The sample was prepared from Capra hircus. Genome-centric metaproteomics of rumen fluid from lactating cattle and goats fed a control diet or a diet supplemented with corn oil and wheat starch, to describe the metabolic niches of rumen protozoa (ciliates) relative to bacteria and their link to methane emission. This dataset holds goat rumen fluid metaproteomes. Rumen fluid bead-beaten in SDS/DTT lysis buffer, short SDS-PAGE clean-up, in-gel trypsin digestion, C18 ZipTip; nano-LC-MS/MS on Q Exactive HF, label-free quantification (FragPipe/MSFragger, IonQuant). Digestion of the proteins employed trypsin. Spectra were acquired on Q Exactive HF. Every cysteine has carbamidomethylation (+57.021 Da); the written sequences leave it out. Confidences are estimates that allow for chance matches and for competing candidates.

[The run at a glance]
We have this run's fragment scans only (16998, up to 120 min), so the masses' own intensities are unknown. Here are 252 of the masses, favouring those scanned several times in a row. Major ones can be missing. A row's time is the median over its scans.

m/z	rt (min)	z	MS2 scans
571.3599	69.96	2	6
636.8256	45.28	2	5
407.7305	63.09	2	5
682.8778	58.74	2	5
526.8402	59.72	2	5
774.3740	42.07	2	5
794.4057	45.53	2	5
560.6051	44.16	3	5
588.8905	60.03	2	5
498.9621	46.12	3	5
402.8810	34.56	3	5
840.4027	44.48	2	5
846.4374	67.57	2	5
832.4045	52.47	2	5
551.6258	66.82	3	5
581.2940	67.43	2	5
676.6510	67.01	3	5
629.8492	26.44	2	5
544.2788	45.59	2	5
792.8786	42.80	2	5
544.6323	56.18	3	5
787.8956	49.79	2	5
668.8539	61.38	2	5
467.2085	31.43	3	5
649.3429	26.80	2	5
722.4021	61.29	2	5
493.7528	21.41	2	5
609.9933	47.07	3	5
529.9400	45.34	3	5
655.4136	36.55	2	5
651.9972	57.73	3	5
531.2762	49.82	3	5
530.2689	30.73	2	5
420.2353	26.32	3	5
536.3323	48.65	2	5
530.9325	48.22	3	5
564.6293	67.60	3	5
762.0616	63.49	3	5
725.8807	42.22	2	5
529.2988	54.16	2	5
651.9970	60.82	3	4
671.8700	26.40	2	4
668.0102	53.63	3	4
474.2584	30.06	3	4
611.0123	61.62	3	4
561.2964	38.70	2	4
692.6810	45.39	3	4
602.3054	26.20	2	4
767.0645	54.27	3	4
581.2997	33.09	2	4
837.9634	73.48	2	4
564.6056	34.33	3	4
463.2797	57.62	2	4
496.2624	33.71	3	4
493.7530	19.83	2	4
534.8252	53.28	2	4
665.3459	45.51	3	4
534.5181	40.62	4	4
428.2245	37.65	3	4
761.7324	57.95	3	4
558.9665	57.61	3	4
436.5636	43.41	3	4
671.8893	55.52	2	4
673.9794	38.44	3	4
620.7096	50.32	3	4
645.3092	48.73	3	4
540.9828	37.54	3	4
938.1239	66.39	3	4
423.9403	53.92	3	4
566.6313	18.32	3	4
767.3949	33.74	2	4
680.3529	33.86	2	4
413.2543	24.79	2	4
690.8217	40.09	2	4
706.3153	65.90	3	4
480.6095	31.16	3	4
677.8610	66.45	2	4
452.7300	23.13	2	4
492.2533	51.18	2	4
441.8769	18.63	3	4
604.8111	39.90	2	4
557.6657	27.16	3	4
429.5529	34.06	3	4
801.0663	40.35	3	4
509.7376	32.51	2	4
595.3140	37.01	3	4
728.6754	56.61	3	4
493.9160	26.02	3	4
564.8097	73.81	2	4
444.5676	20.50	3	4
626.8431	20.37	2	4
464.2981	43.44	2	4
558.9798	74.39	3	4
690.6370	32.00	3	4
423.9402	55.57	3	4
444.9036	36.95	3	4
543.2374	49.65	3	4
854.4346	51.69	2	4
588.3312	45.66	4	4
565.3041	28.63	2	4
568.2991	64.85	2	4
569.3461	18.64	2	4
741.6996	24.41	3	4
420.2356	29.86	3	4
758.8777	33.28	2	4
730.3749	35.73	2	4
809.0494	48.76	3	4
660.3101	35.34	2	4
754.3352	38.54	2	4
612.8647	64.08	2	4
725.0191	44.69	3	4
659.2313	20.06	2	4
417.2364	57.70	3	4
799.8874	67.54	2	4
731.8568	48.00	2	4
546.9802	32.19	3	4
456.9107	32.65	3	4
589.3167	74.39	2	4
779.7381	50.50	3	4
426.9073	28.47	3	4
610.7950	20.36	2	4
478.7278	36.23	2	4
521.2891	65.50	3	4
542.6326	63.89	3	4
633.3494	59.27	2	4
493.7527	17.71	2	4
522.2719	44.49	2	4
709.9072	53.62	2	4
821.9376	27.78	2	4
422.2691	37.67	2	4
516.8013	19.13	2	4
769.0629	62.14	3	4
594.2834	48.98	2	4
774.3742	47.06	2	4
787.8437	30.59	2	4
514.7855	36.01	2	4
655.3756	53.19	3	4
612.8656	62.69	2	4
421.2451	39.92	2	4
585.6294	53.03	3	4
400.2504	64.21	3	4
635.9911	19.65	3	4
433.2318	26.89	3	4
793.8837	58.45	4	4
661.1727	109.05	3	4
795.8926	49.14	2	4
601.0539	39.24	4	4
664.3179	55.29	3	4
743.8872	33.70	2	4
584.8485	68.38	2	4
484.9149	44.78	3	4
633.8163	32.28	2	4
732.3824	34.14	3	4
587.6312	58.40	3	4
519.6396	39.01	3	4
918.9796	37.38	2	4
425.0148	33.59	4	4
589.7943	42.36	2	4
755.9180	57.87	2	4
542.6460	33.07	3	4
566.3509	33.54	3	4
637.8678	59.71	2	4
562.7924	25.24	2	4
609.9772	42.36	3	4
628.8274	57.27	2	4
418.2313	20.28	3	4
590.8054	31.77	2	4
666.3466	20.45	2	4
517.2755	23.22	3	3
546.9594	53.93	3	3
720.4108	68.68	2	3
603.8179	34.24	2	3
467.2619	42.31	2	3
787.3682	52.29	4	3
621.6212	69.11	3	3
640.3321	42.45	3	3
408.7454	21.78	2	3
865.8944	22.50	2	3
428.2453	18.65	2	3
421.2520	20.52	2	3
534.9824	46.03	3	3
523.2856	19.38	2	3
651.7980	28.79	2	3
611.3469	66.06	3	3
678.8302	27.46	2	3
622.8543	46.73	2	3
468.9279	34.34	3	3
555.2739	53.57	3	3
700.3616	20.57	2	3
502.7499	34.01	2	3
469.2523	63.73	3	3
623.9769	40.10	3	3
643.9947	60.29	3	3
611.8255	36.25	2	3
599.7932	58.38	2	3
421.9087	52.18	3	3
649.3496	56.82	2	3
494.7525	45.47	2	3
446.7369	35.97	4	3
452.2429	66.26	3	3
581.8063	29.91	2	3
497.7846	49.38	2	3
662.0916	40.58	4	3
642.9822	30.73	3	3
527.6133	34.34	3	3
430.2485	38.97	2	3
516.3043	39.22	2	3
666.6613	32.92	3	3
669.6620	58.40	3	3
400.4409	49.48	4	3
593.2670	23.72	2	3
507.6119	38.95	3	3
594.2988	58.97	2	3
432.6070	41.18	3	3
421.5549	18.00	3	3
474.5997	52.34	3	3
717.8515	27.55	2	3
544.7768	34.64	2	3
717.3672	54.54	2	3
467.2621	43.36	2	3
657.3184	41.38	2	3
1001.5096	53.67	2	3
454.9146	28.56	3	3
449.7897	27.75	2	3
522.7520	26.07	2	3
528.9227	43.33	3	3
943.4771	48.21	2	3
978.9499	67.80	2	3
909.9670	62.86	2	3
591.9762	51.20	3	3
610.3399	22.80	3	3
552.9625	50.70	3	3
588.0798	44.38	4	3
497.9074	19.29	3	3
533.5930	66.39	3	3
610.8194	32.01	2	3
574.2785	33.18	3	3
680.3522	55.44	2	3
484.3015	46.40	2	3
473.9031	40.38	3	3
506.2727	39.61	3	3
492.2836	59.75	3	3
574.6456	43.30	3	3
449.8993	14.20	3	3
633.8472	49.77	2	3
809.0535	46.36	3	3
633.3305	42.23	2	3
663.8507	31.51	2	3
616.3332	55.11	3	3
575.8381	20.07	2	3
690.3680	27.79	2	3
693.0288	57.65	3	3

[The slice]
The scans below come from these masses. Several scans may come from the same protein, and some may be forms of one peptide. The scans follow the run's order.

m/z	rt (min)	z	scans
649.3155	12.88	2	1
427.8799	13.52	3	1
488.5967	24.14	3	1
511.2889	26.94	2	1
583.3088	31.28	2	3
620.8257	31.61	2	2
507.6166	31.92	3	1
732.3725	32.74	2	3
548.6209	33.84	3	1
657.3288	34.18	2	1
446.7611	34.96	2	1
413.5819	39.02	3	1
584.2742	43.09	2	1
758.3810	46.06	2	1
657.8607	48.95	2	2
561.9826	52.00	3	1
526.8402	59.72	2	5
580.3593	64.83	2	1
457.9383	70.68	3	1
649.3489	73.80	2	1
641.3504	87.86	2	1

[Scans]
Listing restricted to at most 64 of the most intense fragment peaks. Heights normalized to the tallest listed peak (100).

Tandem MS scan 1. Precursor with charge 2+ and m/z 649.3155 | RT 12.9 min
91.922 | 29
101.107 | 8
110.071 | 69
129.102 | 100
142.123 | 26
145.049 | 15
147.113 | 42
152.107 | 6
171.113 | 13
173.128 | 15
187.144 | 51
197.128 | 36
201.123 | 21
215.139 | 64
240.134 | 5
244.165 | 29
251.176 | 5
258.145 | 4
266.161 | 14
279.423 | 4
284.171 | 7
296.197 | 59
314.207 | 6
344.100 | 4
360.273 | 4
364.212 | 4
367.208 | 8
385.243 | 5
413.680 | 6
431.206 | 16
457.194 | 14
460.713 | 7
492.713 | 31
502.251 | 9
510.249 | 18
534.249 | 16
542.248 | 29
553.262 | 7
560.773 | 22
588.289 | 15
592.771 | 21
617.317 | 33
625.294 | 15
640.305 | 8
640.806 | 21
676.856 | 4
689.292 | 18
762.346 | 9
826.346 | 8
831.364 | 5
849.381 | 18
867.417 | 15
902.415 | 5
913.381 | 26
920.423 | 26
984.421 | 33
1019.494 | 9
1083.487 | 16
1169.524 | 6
Assigned peaks: y1 = 147.11 | y2 = 284.17 | y3 = 431.21 | y5 = 689.29 | y6 = 826.35 | y6^2 = 413.68 | y7 = 913.38 | y7^2 = 457.19 | y8 = 984.42 | y8^2 = 492.71 | y9 = 1083.49 | y9^2 = 542.25 | y10^2 = 592.77 | b2 = 215.14 | b3 = 314.21 | b4 = 385.24 | b8 = 867.42 | y1-H2O = 129.10 | y2-H2O = 266.16 | y3-CH4SO = 367.21 | y5-CH4SO = 625.29 | y7-CH4SO = 849.38 | y8-CH4SO = 920.42 | y8-CH4SO^2 = 460.71 | y9-CH4SO = 1019.49 | y9-CH4SO^2 = 510.25 | y10-CH4SO^2 = 560.77 | b2-H2O = 197.13 | b3-H2O = 296.20 | a2 = 187.14 | prec-CH4SO^2 = 617.32 | prec-H2O^2 = 640.31 | prec-NH3^2 = 640.81 | int. VA = 171.11 | int. TV-CO = 173.13 | int. TV = 201.12 | int. VAS-H2O = 240.13 | int. VAS = 258.15 | imm. K = 101.11 | imm. H = 110.07
Potential peptides:
  LTVASHEEM[+15.9949]HK - 99%
From: Protein S100-A9 (A0A8C2R3X8)

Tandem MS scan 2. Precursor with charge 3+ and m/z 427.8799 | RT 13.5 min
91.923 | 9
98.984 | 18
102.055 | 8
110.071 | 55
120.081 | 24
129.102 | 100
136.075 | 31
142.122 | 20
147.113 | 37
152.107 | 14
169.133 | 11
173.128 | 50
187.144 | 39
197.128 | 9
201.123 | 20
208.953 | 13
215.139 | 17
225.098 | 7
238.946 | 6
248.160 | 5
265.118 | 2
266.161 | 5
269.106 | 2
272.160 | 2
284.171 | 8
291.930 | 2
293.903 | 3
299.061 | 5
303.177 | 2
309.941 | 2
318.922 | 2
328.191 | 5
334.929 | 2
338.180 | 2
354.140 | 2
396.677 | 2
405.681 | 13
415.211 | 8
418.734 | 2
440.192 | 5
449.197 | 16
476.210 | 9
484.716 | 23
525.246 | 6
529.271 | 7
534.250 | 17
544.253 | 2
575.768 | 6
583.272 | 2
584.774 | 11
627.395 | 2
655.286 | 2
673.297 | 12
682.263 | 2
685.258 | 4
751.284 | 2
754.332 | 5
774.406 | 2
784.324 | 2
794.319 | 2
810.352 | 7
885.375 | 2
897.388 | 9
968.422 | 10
Compared with scan 1, this peptide measures about 16.00 Da lighter. Recurring here: scan 1's b2, y1 and y2. Moved by the same mass, divided by the ion's charge: that scan's y3 to 415.21, y5 to 673.30, y6 to 810.35, y6^2 to 405.68, y7 to 897.39.
Assigned peaks: y1 = 147.11 | y2 = 284.17 | y3 = 415.21 | y4 = 544.25 | y5 = 673.30 | y6 = 810.35 | y6^2 = 405.68 | y7 = 897.39 | y7^2 = 449.20 | y8 = 968.42 | y8^2 = 484.72 | y9^2 = 534.25 | y10^2 = 584.77 | b2 = 215.14 | y1-H2O = 129.10 | y2-H2O = 266.16 | y5-H2O = 655.29 | y6-H2O^2 = 396.68 | y7-H2O^2 = 440.19 | y9-H2O^2 = 525.25 | y10-H2O^2 = 575.77 | b2-H2O = 197.13 | a2 = 187.14 | int. TV-CO = 173.13 | int. TV = 201.12 | int. SH = 225.10 | int. MH = 269.11 | int. TVA = 272.16 | int. SHE = 354.14 | imm. E = 102.06 | imm. H = 110.07
Potential peptides:
  LTVASHEEMHK - 99%
From: Protein S100-A9 (A0A8C2R3X8)

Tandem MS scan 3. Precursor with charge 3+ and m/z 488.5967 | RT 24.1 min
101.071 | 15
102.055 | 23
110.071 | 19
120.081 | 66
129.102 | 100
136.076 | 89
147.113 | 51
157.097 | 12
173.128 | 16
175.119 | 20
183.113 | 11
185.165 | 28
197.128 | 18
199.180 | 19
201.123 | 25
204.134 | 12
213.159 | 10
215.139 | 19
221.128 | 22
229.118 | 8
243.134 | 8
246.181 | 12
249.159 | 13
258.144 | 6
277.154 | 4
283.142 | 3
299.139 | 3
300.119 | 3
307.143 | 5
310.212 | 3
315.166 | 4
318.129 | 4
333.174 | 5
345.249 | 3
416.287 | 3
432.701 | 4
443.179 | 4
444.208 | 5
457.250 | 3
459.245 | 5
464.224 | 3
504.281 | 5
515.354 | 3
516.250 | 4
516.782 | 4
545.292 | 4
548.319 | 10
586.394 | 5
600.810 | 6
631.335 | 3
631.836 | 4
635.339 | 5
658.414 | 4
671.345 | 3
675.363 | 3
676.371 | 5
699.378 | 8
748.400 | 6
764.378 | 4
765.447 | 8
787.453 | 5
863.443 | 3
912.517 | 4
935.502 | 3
Assigned peaks: y1 = 147.11 | y2 = 246.18 | y3 = 345.25 | y3^2 = 173.13 | y4 = 416.29 | y5 = 515.35 | y6 = 586.39 | y8 = 912.52 | y1-H2O = 129.10 | y9-NH3^2 = 516.78 | y11-NH3^2 = 631.34 | a2 = 157.10 | int. PQTH = 464.22 | imm. Q = 101.07 | imm. H = 110.07 | imm. Y = 136.08 | y11-NH3^2 isotope = 631.84
Potential peptides:
  SPQTHYYAVAVVK via the M+1 peak - 99%
From: Lactotransferrin (LTF, Q29477)

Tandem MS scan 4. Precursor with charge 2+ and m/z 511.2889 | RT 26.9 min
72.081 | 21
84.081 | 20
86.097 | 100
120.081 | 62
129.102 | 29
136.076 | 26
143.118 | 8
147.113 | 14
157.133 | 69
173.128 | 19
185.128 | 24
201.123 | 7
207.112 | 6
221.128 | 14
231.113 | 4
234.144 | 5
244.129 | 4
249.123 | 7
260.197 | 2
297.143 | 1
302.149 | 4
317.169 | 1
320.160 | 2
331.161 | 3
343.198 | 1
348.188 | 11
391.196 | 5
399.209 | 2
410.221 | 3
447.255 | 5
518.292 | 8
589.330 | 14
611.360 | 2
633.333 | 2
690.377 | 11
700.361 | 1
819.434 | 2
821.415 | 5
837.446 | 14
Assigned peaks: y1 = 147.11 | y6 = 837.45 | b2 = 185.13 | b3 = 348.19 | y1-H2O = 129.10 | y6-H2O = 819.43 | y6-H2O^2 = 410.22 | a2 = 157.13 | imm. K-NH3 = 84.08 | imm. L/I = 86.10 | imm. Y = 136.08
Potential peptides:
  ALYRIQ[+0.9840]EK - 55%
  FLKERNSK - 10%
Different peptides fit this precursor.
From: Cytoplasmic dynein 1 heavy chain 1 (DYNC1H1, A0A452FYL3), if the peptide is right

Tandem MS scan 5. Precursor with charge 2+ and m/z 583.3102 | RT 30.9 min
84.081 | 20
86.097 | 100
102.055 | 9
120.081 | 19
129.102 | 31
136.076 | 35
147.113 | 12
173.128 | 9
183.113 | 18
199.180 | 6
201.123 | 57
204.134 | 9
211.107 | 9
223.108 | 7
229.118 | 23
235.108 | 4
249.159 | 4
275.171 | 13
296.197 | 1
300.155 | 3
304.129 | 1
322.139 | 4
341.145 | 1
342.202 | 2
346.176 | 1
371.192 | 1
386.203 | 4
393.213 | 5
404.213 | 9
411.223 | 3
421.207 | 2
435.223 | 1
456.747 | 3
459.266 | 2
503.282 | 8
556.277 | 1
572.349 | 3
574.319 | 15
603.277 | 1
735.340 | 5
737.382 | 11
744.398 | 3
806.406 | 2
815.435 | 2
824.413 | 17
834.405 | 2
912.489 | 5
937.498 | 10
Assigned peaks: y1 = 147.11 | y2 = 204.13 | y3 = 275.17 | y4 = 404.21 | y5 = 503.28 | y6 = 574.32 | y7 = 737.38 | y8 = 824.41 | y9 = 937.50 | b2 = 229.12 | b3 = 342.20 | y1-H2O = 129.10 | y4-H2O = 386.20 | y8-H2O = 806.41 | b2-H2O = 211.11 | b4-H2O = 411.22 | b7-H2O = 744.40 | a1 = 102.06 | a2 = 201.12 | int. YA = 235.11 | int. AVE = 300.16 | int. SYA-H2O = 304.13 | int. SYA = 322.14 | int. AVEA = 371.19 | int. SYAV = 421.21 | int. LSYA = 435.22 | imm. K-NH3 = 84.08 | imm. L/I = 86.10 | imm. Y = 136.08
Potential peptides:
  EVLSYAVEAGK - 99%
From: BPI fold containing family B member 2 (BPIFB2, A0A452G941)

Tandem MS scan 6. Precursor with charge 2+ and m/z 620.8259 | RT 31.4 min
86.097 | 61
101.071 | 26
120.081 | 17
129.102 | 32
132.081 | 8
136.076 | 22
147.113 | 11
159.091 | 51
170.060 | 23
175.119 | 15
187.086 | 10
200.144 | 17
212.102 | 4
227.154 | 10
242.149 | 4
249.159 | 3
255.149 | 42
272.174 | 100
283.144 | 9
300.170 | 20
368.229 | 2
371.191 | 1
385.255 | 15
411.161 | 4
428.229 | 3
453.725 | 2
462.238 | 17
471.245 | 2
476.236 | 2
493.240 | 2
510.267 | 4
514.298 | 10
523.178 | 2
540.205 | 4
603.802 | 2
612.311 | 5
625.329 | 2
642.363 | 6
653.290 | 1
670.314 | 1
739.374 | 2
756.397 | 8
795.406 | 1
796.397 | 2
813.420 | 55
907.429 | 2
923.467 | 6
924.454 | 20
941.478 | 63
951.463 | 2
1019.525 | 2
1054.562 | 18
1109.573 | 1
Assigned peaks: y1 = 175.12 | y2 = 272.17 | y3 = 385.26 | y4 = 514.30 | y6 = 756.40 | y7 = 813.42 | y8 = 941.48 | y8^2 = 471.25 | y9 = 1054.56 | b2 = 300.17 | b3 = 428.23 | y3-NH3 = 368.23 | y5-NH3 = 625.33 | y6-NH3 = 739.37 | y7-H2O = 795.41 | y7-NH3 = 796.40 | y8-H2O = 923.47 | y8-NH3 = 924.45 | y8-H2O^2 = 462.24 | b8-H2O = 951.46 | prec-NH3^2 = 612.31 | int. LQ = 242.15 | int. QEL = 371.19 | imm. L/I = 86.10 | imm. Q = 101.07 | imm. W = 159.09
Potential peptides:
  WLQGNQELPR - 99%
From: Ig-like domain-containing protein (A0A452EE69)

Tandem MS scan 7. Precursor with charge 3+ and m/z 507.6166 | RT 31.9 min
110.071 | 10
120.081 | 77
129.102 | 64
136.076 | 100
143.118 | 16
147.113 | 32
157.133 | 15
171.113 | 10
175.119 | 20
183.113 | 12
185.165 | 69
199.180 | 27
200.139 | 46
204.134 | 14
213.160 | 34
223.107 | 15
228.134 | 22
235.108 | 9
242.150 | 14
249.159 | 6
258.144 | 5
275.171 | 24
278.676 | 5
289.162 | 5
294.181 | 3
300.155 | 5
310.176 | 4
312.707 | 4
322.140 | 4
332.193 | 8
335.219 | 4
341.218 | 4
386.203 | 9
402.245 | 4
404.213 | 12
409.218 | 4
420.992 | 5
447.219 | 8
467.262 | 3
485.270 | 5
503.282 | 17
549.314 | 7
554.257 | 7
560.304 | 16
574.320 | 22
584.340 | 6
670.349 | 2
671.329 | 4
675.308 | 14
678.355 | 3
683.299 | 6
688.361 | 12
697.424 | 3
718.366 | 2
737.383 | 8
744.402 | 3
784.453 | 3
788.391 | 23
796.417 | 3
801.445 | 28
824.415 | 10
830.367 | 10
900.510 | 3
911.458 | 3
Against scan 5, the neutral mass is about 355.22 Da heavier. Shared peaks include that scan's y1, y2, y3, y4, y5, y6, y7 and y8. Shifted by that mass: that scan's b2 to 584.34 (b5 here), b3 to 697.42 (b6 here).
Assigned peaks: y1 = 147.11 | y2 = 204.13 | y3 = 275.17 | y4 = 404.21 | y5 = 503.28 | y6 = 574.32 | y7 = 737.38 | y8 = 824.42 | b2 = 228.13 | b4 = 485.27 | b5 = 584.34 | b6 = 697.42 | b7 = 784.45 | y1-H2O = 129.10 | y3-NH3 = 258.14 | y4-H2O = 386.20 | b4-H2O = 467.26 | a2 = 200.14 | int. AVE = 300.16 | int. SYA = 322.14 | imm. Y = 136.08
Potential peptides:
  LNKEVLSYAVEAGK - 99%
From: BPI fold containing family B member 2 (BPIFB2, A0A452G941)

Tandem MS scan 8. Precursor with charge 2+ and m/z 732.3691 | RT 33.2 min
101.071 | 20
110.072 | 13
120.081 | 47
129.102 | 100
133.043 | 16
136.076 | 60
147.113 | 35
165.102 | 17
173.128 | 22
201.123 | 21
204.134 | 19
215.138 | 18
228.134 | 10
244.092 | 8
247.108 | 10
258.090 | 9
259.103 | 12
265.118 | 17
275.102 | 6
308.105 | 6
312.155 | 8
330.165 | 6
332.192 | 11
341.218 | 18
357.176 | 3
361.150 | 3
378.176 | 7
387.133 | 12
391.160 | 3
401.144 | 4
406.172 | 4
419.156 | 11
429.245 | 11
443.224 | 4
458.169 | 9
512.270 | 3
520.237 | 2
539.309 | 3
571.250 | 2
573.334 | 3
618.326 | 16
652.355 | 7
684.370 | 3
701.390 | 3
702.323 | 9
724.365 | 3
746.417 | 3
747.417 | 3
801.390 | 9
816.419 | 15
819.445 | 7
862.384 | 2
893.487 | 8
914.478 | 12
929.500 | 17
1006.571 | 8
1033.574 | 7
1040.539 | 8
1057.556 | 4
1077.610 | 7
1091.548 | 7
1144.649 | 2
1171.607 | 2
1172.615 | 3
Assigned peaks: y1 = 147.11 | y3 = 332.19 | y5 = 573.33 | y6 = 701.39 | y7 = 816.42 | y8 = 929.50 | y9 = 1057.56 | b3 = 259.10 | b4 = 406.17 | y1-H2O = 129.10 | y4-NH3 = 443.22 | y6-NH3 = 684.37 | y9-NH3 = 1040.54 | a4 = 378.18 | int. QLD = 357.18 | imm. Q = 101.07 | imm. F = 120.08
Potential peptides:
  GSNFQLDQLQGQK via the M+1 peak - 99%
From: Lactotransferrin (LTF, Q29477)

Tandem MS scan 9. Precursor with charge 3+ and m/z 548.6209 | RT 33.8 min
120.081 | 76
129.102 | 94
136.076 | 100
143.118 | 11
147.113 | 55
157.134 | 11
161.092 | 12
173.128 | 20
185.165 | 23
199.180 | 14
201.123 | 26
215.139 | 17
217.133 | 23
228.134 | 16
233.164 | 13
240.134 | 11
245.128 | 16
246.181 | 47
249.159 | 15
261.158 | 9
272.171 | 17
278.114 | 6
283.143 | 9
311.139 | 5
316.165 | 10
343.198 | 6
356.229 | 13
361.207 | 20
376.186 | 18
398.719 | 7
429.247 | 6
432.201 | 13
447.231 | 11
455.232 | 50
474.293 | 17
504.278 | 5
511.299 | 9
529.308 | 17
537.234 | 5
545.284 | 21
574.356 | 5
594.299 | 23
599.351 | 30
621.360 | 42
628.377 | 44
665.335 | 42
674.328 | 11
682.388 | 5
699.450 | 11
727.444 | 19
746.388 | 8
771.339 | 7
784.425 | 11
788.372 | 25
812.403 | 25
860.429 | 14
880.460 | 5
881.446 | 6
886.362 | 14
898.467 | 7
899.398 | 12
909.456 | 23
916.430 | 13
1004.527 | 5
Assigned peaks: y1 = 147.11 | y2 = 246.18 | y3 = 361.21 | y4 = 474.29 | y5 = 621.36 | y6 = 784.43 | y7 = 898.47 | b3 = 356.23 | b6 = 599.35 | b7 = 746.39 | b8 = 860.43 | y1-H2O = 129.10 | y3-H2O = 343.20 | y7-H2O = 880.46 | y7-NH3 = 881.45 | b2-NH3 = 240.13 | b2-H2O^2 = 120.08 | b7-CH4SO = 682.39 | int. FLD = 376.19 | imm. Y = 136.08
Potential peptides:
  KQVVSGM[+15.9949]NYFLDVK - 99%
From: Cystatin domain-containing protein (A0A8C2R6Z8)

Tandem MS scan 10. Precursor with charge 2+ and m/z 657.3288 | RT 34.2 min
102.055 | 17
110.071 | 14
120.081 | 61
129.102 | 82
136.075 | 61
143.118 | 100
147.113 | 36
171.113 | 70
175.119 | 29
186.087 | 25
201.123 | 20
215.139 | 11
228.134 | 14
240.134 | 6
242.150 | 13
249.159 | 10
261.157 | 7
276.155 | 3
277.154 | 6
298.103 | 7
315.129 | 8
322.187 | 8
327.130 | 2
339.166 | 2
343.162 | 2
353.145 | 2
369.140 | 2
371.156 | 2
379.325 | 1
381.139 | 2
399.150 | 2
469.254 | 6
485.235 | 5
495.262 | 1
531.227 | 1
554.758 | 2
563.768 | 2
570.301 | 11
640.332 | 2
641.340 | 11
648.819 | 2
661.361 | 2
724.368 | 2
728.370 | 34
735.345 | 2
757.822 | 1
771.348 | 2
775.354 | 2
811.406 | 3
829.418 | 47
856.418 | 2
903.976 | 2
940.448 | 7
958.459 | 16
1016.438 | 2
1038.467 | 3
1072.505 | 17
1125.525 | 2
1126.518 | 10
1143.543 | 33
Assigned peaks: -
Potential peptides: unknown

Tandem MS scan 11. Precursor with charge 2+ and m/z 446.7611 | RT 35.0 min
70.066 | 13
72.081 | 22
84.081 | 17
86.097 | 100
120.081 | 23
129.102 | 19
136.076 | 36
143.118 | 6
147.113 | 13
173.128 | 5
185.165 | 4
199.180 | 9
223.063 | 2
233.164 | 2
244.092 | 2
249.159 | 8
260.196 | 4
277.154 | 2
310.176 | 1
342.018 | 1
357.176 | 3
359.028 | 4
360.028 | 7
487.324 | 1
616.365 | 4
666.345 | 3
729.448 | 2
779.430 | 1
Assigned peaks: -
Potential peptides: unidentified

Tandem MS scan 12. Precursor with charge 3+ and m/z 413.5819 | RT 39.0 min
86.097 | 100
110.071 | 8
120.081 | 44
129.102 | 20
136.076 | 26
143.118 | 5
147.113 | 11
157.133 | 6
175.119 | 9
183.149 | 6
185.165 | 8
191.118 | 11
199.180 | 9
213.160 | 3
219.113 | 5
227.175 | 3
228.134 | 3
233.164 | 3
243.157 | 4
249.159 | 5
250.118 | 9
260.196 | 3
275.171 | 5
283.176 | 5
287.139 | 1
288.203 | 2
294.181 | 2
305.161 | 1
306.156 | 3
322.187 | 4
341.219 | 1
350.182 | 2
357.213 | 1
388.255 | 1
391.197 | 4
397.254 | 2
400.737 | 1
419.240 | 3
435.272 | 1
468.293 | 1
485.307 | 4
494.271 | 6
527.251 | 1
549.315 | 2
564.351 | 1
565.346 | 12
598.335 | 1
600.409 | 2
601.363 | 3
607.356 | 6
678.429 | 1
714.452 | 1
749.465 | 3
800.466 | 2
Assigned peaks: y1 = 147.11 | y2 = 260.20 | y3 = 397.25 | y4 = 468.29 | y5 = 565.35 | y5^2 = 283.18 | y6 = 678.43 | y7 = 749.47 | b3 = 391.20 | y1-H2O = 129.10 | a2 = 250.12 | int. LV-CO = 185.17 | int. LV = 213.16 | int. PAH = 306.16 | int. AHL = 322.19 | int. LPAH = 419.24 | imm. L/I = 86.10 | imm. H = 110.07 | imm. Y = 136.08
Potential peptides:
  NYLVALPAHLK - 95%
From: Alpha-2-macroglobulin like 1 (A2ML1, A0A452ECU0)

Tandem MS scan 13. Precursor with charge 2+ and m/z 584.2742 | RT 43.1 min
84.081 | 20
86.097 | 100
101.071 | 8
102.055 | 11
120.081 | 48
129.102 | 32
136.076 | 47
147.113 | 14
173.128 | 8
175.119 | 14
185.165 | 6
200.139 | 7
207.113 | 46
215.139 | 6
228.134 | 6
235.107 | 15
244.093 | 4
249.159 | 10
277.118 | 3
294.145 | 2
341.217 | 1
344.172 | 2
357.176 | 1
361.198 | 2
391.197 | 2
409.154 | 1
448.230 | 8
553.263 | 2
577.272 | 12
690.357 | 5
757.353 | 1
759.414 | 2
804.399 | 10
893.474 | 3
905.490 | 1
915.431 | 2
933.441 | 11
Assigned peaks: -
Potential peptides: not identified

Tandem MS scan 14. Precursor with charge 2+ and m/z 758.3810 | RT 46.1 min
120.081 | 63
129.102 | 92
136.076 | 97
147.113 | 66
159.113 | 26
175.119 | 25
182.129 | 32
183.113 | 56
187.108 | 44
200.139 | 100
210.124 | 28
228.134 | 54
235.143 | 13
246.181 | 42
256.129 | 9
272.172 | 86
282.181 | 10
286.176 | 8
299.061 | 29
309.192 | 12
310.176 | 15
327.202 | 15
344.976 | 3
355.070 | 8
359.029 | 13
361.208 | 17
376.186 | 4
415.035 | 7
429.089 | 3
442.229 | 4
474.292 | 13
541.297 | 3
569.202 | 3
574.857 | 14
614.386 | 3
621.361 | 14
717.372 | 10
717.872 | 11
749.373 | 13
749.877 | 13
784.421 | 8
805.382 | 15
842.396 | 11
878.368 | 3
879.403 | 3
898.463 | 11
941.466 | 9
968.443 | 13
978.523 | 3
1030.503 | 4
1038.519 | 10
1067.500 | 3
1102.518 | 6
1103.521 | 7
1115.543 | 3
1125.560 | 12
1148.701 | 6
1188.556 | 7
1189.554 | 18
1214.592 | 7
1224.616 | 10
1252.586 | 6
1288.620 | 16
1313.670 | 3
Against scan 9, the neutral mass is about 128.09 Da lighter. Recurring here: scan 9's y1, y2, y3, y4, y5, y6 and y7. Moved by the same mass: that scan's b3 to 228.13 (b2 here).
Assigned peaks: y1 = 147.11 | y2 = 246.18 | y3 = 361.21 | y4 = 474.29 | y5 = 621.36 | y6 = 784.42 | y7 = 898.46 | y9 = 1102.52 | y10 = 1189.55 | y11 = 1288.62 | b2 = 228.13 | b3 = 327.20 | y1-H2O = 129.10 | y9-CH4SO = 1038.52 | y10-CH4SO = 1125.56 | b2-H2O = 210.12 | b3-H2O = 309.19 | b3-NH3 = 310.18 | b8-NH3 = 878.37 | a2 = 200.14 | prec-H2O^2 = 749.37 | int. VS-CO = 159.11 | int. VS = 187.11 | int. VVS = 286.18 | int. FLD = 376.19 | imm. F = 120.08 | imm. Y = 136.08 | prec-H2O^2 isotope = 749.88 | y9 isotope = 1103.52
Potential peptides:
  QVVSGM[+15.9949]NYFLDVK - 99%
From: Cystatin domain-containing protein (A0A8C2R6Z8)

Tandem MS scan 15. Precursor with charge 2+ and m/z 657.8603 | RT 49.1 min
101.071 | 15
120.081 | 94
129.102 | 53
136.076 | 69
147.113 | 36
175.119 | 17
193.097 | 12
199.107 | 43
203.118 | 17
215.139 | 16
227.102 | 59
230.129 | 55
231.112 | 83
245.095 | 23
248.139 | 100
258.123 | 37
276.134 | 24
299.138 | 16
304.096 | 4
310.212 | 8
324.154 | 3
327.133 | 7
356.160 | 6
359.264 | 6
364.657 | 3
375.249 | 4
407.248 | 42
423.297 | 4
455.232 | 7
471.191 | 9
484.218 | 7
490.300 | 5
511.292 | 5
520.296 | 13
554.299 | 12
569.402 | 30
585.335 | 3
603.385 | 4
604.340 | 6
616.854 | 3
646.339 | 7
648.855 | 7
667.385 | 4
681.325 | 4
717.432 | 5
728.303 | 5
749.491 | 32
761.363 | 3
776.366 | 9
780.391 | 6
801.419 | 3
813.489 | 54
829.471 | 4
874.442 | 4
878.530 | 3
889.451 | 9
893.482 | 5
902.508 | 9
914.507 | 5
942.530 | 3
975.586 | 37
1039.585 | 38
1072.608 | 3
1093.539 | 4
Assigned peaks: y1 = 147.11 | y3 = 359.26 | y5 = 569.40 | y7 = 813.49 | y7^2 = 407.25 | y8 = 942.53 | y9 = 1039.59 | y9^2 = 520.30 | b2 = 276.13 | y1-H2O = 129.10 | y7-CH4SO = 749.49 | y7-CH4SO^2 = 375.25 | y8-CH4SO = 878.53 | y9-CH4SO = 975.59 | y9-H2O^2 = 511.29 | b2-H2O = 258.12 | b3-NH3 = 356.16 | b4-H2O = 484.22 | b6-H2O = 728.30 | a1 = 101.07 | a2 = 248.14 | prec-H2O^2 = 648.86 | int. PE-CO = 199.11 | int. PE = 227.10 | int. PM[+15.9949] = 245.10 | int. PLV = 310.21 | int. PEP = 324.15 | int. PLVL = 423.30 | int. PM[+15.9949]PL = 455.23 | int. PEPM[+15.9949] = 471.19 | int. PM[+15.9949]PLV = 554.30 | int. PM[+15.9949]PLVL = 667.39 | int. PEPM[+15.9949]PL = 681.33 | imm. F = 120.08
Potential peptides:
  QFPEPM[+15.9949]PLVLK - 99%
From: BPI fold containing family B member 2 (BPIFB2, A0A452G941)

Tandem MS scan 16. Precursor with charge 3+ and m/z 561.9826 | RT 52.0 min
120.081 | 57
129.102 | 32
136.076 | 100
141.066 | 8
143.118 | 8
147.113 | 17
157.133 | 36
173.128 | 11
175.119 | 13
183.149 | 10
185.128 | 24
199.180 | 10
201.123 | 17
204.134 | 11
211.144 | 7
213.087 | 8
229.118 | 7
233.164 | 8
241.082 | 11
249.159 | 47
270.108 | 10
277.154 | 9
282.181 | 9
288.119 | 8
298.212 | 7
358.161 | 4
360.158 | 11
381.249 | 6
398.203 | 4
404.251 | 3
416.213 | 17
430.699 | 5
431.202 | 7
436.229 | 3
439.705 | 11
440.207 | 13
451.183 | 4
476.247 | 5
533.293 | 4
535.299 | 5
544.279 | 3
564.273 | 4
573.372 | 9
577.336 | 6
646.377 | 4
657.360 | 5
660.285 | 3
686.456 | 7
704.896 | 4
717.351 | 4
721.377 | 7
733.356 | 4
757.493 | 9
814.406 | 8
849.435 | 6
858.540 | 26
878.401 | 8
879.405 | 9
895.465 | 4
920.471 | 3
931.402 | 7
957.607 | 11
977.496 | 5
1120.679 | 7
Assigned peaks: y1 = 147.11 | y5 = 573.37 | y6 = 686.46 | y7 = 757.49 | y8 = 858.54 | y9 = 957.61 | y10 = 1120.68 | b2 = 277.15 | y1-H2O = 129.10 | a2 = 249.16 | int. GTE-H2O = 270.11 | int. GTE = 288.12 | int. GTEY = 451.18 | imm. Y = 136.08
Potential peptides:
  YLGTEYVTAIANLKK - 99%
From: Lactotransferrin (LTF, Q29477)

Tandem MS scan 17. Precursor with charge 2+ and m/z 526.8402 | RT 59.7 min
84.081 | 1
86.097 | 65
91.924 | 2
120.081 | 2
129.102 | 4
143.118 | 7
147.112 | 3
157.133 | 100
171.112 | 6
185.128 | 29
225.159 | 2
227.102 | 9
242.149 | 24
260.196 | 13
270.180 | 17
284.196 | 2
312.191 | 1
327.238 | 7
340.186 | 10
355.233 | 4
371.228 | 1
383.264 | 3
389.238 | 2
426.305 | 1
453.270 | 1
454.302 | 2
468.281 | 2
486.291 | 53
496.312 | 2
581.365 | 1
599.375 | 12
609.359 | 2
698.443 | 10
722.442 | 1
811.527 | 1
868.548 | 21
Assigned peaks: y1 = 147.11 | y3 = 389.24 | y5 = 599.38 | y6 = 698.44 | y7 = 811.53 | y8 = 868.55 | b2 = 185.13 | b3 = 242.15 | b4 = 355.23 | b5 = 454.30 | y1-H2O = 129.10 | y3-H2O = 371.23 | y5-H2O = 581.37 | a2 = 157.13 | a4 = 327.24 | a5 = 426.31 | int. GI-CO = 143.12 | int. GI = 171.11 | int. GIV = 270.18 | int. PLLE = 453.27 | imm. K-NH3 = 84.08 | imm. L/I = 86.10
Potential peptides:
  LAGIVPLLEK - 60%
  LAGIPVLLEK - 15%
These differ by one swap of neighbours.

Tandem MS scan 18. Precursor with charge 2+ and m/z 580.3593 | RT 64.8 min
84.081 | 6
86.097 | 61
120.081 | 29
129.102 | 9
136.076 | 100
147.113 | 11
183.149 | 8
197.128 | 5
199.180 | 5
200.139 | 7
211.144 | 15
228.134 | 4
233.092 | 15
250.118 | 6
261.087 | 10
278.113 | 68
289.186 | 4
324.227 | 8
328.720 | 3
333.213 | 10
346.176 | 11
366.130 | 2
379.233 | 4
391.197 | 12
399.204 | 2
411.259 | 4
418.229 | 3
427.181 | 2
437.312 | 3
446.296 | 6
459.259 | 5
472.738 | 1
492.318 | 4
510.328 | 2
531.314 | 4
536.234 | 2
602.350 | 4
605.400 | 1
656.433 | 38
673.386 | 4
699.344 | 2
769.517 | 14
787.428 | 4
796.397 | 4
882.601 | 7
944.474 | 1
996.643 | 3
Assigned peaks: y1 = 147.11 | y3 = 333.21 | y4 = 446.30 | y6 = 656.43 | y6^2 = 328.72 | y7 = 769.52 | y8 = 882.60 | y9 = 996.64 | b2 = 278.11 | b3 = 391.20 | y1-H2O = 129.10 | b2-NH3 = 261.09 | a2 = 250.12 | int. LP-CO = 183.15 | int. NI-CO = 200.14 | int. LP = 211.14 | int. NI = 228.13 | int. ILP = 324.23 | int. PLIS = 411.26 | int. ILPL = 437.31 | int. PLISV = 510.33 | imm. K-NH3 = 84.08 | imm. L/I = 86.10 | imm. Y = 136.08
Potential peptides:
  YNILPLISVK - 99%
From: Alpha-2-macroglobulin like 1 (A2ML1, A0A452ECU0)

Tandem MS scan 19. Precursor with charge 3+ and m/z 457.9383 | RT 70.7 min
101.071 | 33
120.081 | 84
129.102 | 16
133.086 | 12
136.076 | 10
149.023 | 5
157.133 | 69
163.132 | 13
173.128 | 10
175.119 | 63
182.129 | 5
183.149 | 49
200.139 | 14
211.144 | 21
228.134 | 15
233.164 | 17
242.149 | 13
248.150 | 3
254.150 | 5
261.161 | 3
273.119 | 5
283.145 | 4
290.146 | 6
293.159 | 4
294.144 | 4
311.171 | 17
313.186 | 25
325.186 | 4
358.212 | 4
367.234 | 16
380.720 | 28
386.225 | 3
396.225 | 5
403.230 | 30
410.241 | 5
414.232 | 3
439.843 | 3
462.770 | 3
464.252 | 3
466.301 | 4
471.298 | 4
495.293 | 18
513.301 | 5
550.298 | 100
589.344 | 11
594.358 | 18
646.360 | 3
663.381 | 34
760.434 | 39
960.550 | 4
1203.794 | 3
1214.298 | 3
Assigned peaks: y1 = 175.12 | y2 = 290.15 | y3 = 403.23 | y4 = 550.30 | y5 = 663.38 | y6 = 760.43 | y6^2 = 380.72 | y8 = 960.55 | b3 = 313.19 | b5 = 513.30 | y2-NH3 = 273.12 | y5-NH3 = 646.36 | b5-H2O = 495.29 | b6-H2O = 594.36 | a2 = 157.13 | int. PL-CO = 183.15 | int. QV-CO = 200.14 | int. PL = 211.14 | int. QV = 228.13 | int. LF-CO = 233.16 | int. LQ = 242.15 | int. LF = 261.16 | int. PLF = 358.21 | int. PLFL = 471.30 | imm. Q = 101.07 | imm. F = 120.08
Potential peptides:
  ALQVTVPLFLDR - 99%
From: BPI fold containing family B member 2 (BPIFB2, A0A452G941)

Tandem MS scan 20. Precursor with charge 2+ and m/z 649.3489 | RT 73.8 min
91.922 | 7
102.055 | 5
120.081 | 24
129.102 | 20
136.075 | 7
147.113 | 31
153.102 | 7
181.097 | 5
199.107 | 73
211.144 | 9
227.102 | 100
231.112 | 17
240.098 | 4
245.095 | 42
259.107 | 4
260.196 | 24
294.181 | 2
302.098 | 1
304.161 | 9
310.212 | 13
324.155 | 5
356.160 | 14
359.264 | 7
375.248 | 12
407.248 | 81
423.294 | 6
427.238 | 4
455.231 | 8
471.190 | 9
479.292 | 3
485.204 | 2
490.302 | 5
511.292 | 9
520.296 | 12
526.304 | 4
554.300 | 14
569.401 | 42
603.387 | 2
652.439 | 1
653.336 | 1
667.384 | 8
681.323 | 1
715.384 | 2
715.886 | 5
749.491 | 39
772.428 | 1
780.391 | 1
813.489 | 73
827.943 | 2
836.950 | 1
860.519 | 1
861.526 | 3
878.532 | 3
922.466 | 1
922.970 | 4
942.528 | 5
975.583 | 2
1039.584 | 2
Relative to scan 15, the neutral mass is about 17.02 Da lighter. The peaks in common include that scan's y1, y3, y5, y7, y7^2, y8, y9 and y9^2. Shifted by that mass: that scan's b2 to 259.11.
Assigned peaks: y1 = 147.11 | y2 = 260.20 | y3 = 359.26 | y5 = 569.40 | y7 = 813.49 | y7^2 = 407.25 | y8 = 942.53 | y9 = 1039.58 | y9^2 = 520.30 | b2 = 259.11 | b3 = 356.16 | b4 = 485.20 | y1-H2O = 129.10 | y6-CH4SO = 652.44 | y7-CH4SO = 749.49 | y7-CH4SO^2 = 375.25 | y8-CH4SO = 878.53 | y9-CH4SO = 975.58 | y9-H2O^2 = 511.29 | a2 = 231.11 | int. PE-CO = 199.11 | int. PL = 211.14 | int. PE = 227.10 | int. PM[+15.9949] = 245.10 | int. PLV = 310.21 | int. PEP = 324.16 | int. PLVL = 423.29 | int. PM[+15.9949]PL = 455.23 | int. PEPM[+15.9949] = 471.19 | int. PM[+15.9949]PLV = 554.30 | int. PM[+15.9949]PLVL = 667.38 | int. PEPM[+15.9949]PL = 681.32 | imm. E = 102.06 | imm. F = 120.08
Potential peptides:
  [-17.0265]-QFPEPM[+15.9949]PLVLK - 99%
From: BPI fold containing family B member 2 (BPIFB2, A0A452G941)

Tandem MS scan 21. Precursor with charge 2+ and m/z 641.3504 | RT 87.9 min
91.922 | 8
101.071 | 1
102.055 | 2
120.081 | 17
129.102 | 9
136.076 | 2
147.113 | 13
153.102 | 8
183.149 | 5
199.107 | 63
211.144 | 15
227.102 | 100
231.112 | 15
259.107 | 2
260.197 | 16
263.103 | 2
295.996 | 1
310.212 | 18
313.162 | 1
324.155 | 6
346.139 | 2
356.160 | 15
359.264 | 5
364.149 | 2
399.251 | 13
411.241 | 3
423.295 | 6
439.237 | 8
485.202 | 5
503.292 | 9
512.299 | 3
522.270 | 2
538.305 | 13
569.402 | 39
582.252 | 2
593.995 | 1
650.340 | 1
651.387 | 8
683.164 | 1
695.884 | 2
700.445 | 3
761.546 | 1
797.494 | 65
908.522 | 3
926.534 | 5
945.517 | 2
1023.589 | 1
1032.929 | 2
Against scan 20, the neutral mass is about 16.00 Da lighter. Recurring here: that scan's b2, b3, b4, y1, y2, y3 and y5. Moved by the same mass, divided by the ion's charge: scan 20's y7 to 797.49, y7^2 to 399.25, y8 to 926.53, y9 to 1023.59, y9^2 to 512.30.
Assigned peaks: y1 = 147.11 | y2 = 260.20 | y3 = 359.26 | y5 = 569.40 | y6 = 700.45 | y7 = 797.49 | y7^2 = 399.25 | y8 = 926.53 | y9 = 1023.59 | y9^2 = 512.30 | b2 = 259.11 | b3 = 356.16 | b4 = 485.20 | b5 = 582.25 | y1-H2O = 129.10 | y8-H2O = 908.52 | y9-H2O^2 = 503.29 | a2 = 231.11 | int. PL-CO = 183.15 | int. PE-CO = 199.11 | int. PL = 211.14 | int. PE = 227.10 | int. PLV = 310.21 | int. PEP = 324.16 | int. PLVL = 423.30 | int. PMPL = 439.24 | int. PMPLV = 538.31 | int. PMPLVL = 651.39 | imm. Q = 101.07 | imm. E = 102.06 | imm. F = 120.08
Potential peptides:
  [-17.0265]-QFPEPMPLVLK - 99%
From: BPI fold containing family B member 2 (BPIFB2, A0A452G941)

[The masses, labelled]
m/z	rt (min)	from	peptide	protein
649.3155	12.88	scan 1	LTVASHEEM[+15.9949]HK	Protein S100-A9 (A0A8C2R3X8)
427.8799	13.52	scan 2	LTVASHEEMHK	Protein S100-A9 (A0A8C2R3X8)
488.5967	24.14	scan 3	SPQTHYYAVAVVK via the M+1 peak	LTF
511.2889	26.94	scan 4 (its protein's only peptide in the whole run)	ALYRIQ[+0.9840]EK (uncertain)	DYNC1H1, if the peptide is right (rests on one peptide)
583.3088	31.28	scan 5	EVLSYAVEAGK	BPIFB2
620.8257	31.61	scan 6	WLQGNQELPR	Ig-like domain-containing protein (A0A452EE69)
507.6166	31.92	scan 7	LNKEVLSYAVEAGK	BPIFB2
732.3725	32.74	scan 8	GSNFQLDQLQGQK via the M+1 peak	LTF
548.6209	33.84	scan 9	KQVVSGM[+15.9949]NYFLDVK	Cystatin domain-containing protein (A0A8C2R6Z8)
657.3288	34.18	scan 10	not assigned	-
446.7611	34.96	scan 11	not assigned	-
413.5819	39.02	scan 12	NYLVALPAHLK	A2ML1
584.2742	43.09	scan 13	not assigned	-
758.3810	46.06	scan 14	QVVSGM[+15.9949]NYFLDVK	Cystatin domain-containing protein (A0A8C2R6Z8)
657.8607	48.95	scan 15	QFPEPM[+15.9949]PLVLK	BPIFB2
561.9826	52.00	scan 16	YLGTEYVTAIANLKK	LTF
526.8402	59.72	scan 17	LAGIVPLLEK (uncertain)	-
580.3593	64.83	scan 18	YNILPLISVK	A2ML1
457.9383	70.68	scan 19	ALQVTVPLFLDR	BPIFB2
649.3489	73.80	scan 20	[-17.0265]-QFPEPM[+15.9949]PLVLK	BPIFB2
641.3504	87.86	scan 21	[-17.0265]-QFPEPMPLVLK	BPIFB2

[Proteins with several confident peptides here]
- Scans 3, 8 and 16: 3 peptides of Lactotransferrin (LTF, Q29477). These scans cover residues 106-118, 120-132 and 679-693 of its 708 residues.
- Scans 5, 7, 15, 19, 20 and 21: 4 peptides of BPI fold containing family B member 2 (BPIFB2, A0A452G941). These scans cover residues 30-43, 49-60 and 308-318 of its 459 residues.
- Scans 9 and 14: 2 peptides of Cystatin domain-containing protein (A0A8C2R6Z8). These scans cover residues 81-94 of its 258 residues.
- Scans 12 and 18: 2 peptides of Alpha-2-macroglobulin like 1 (A2ML1, A0A452ECU0). These scans cover residues 23-33 and 1317-1326 of its 1455 residues.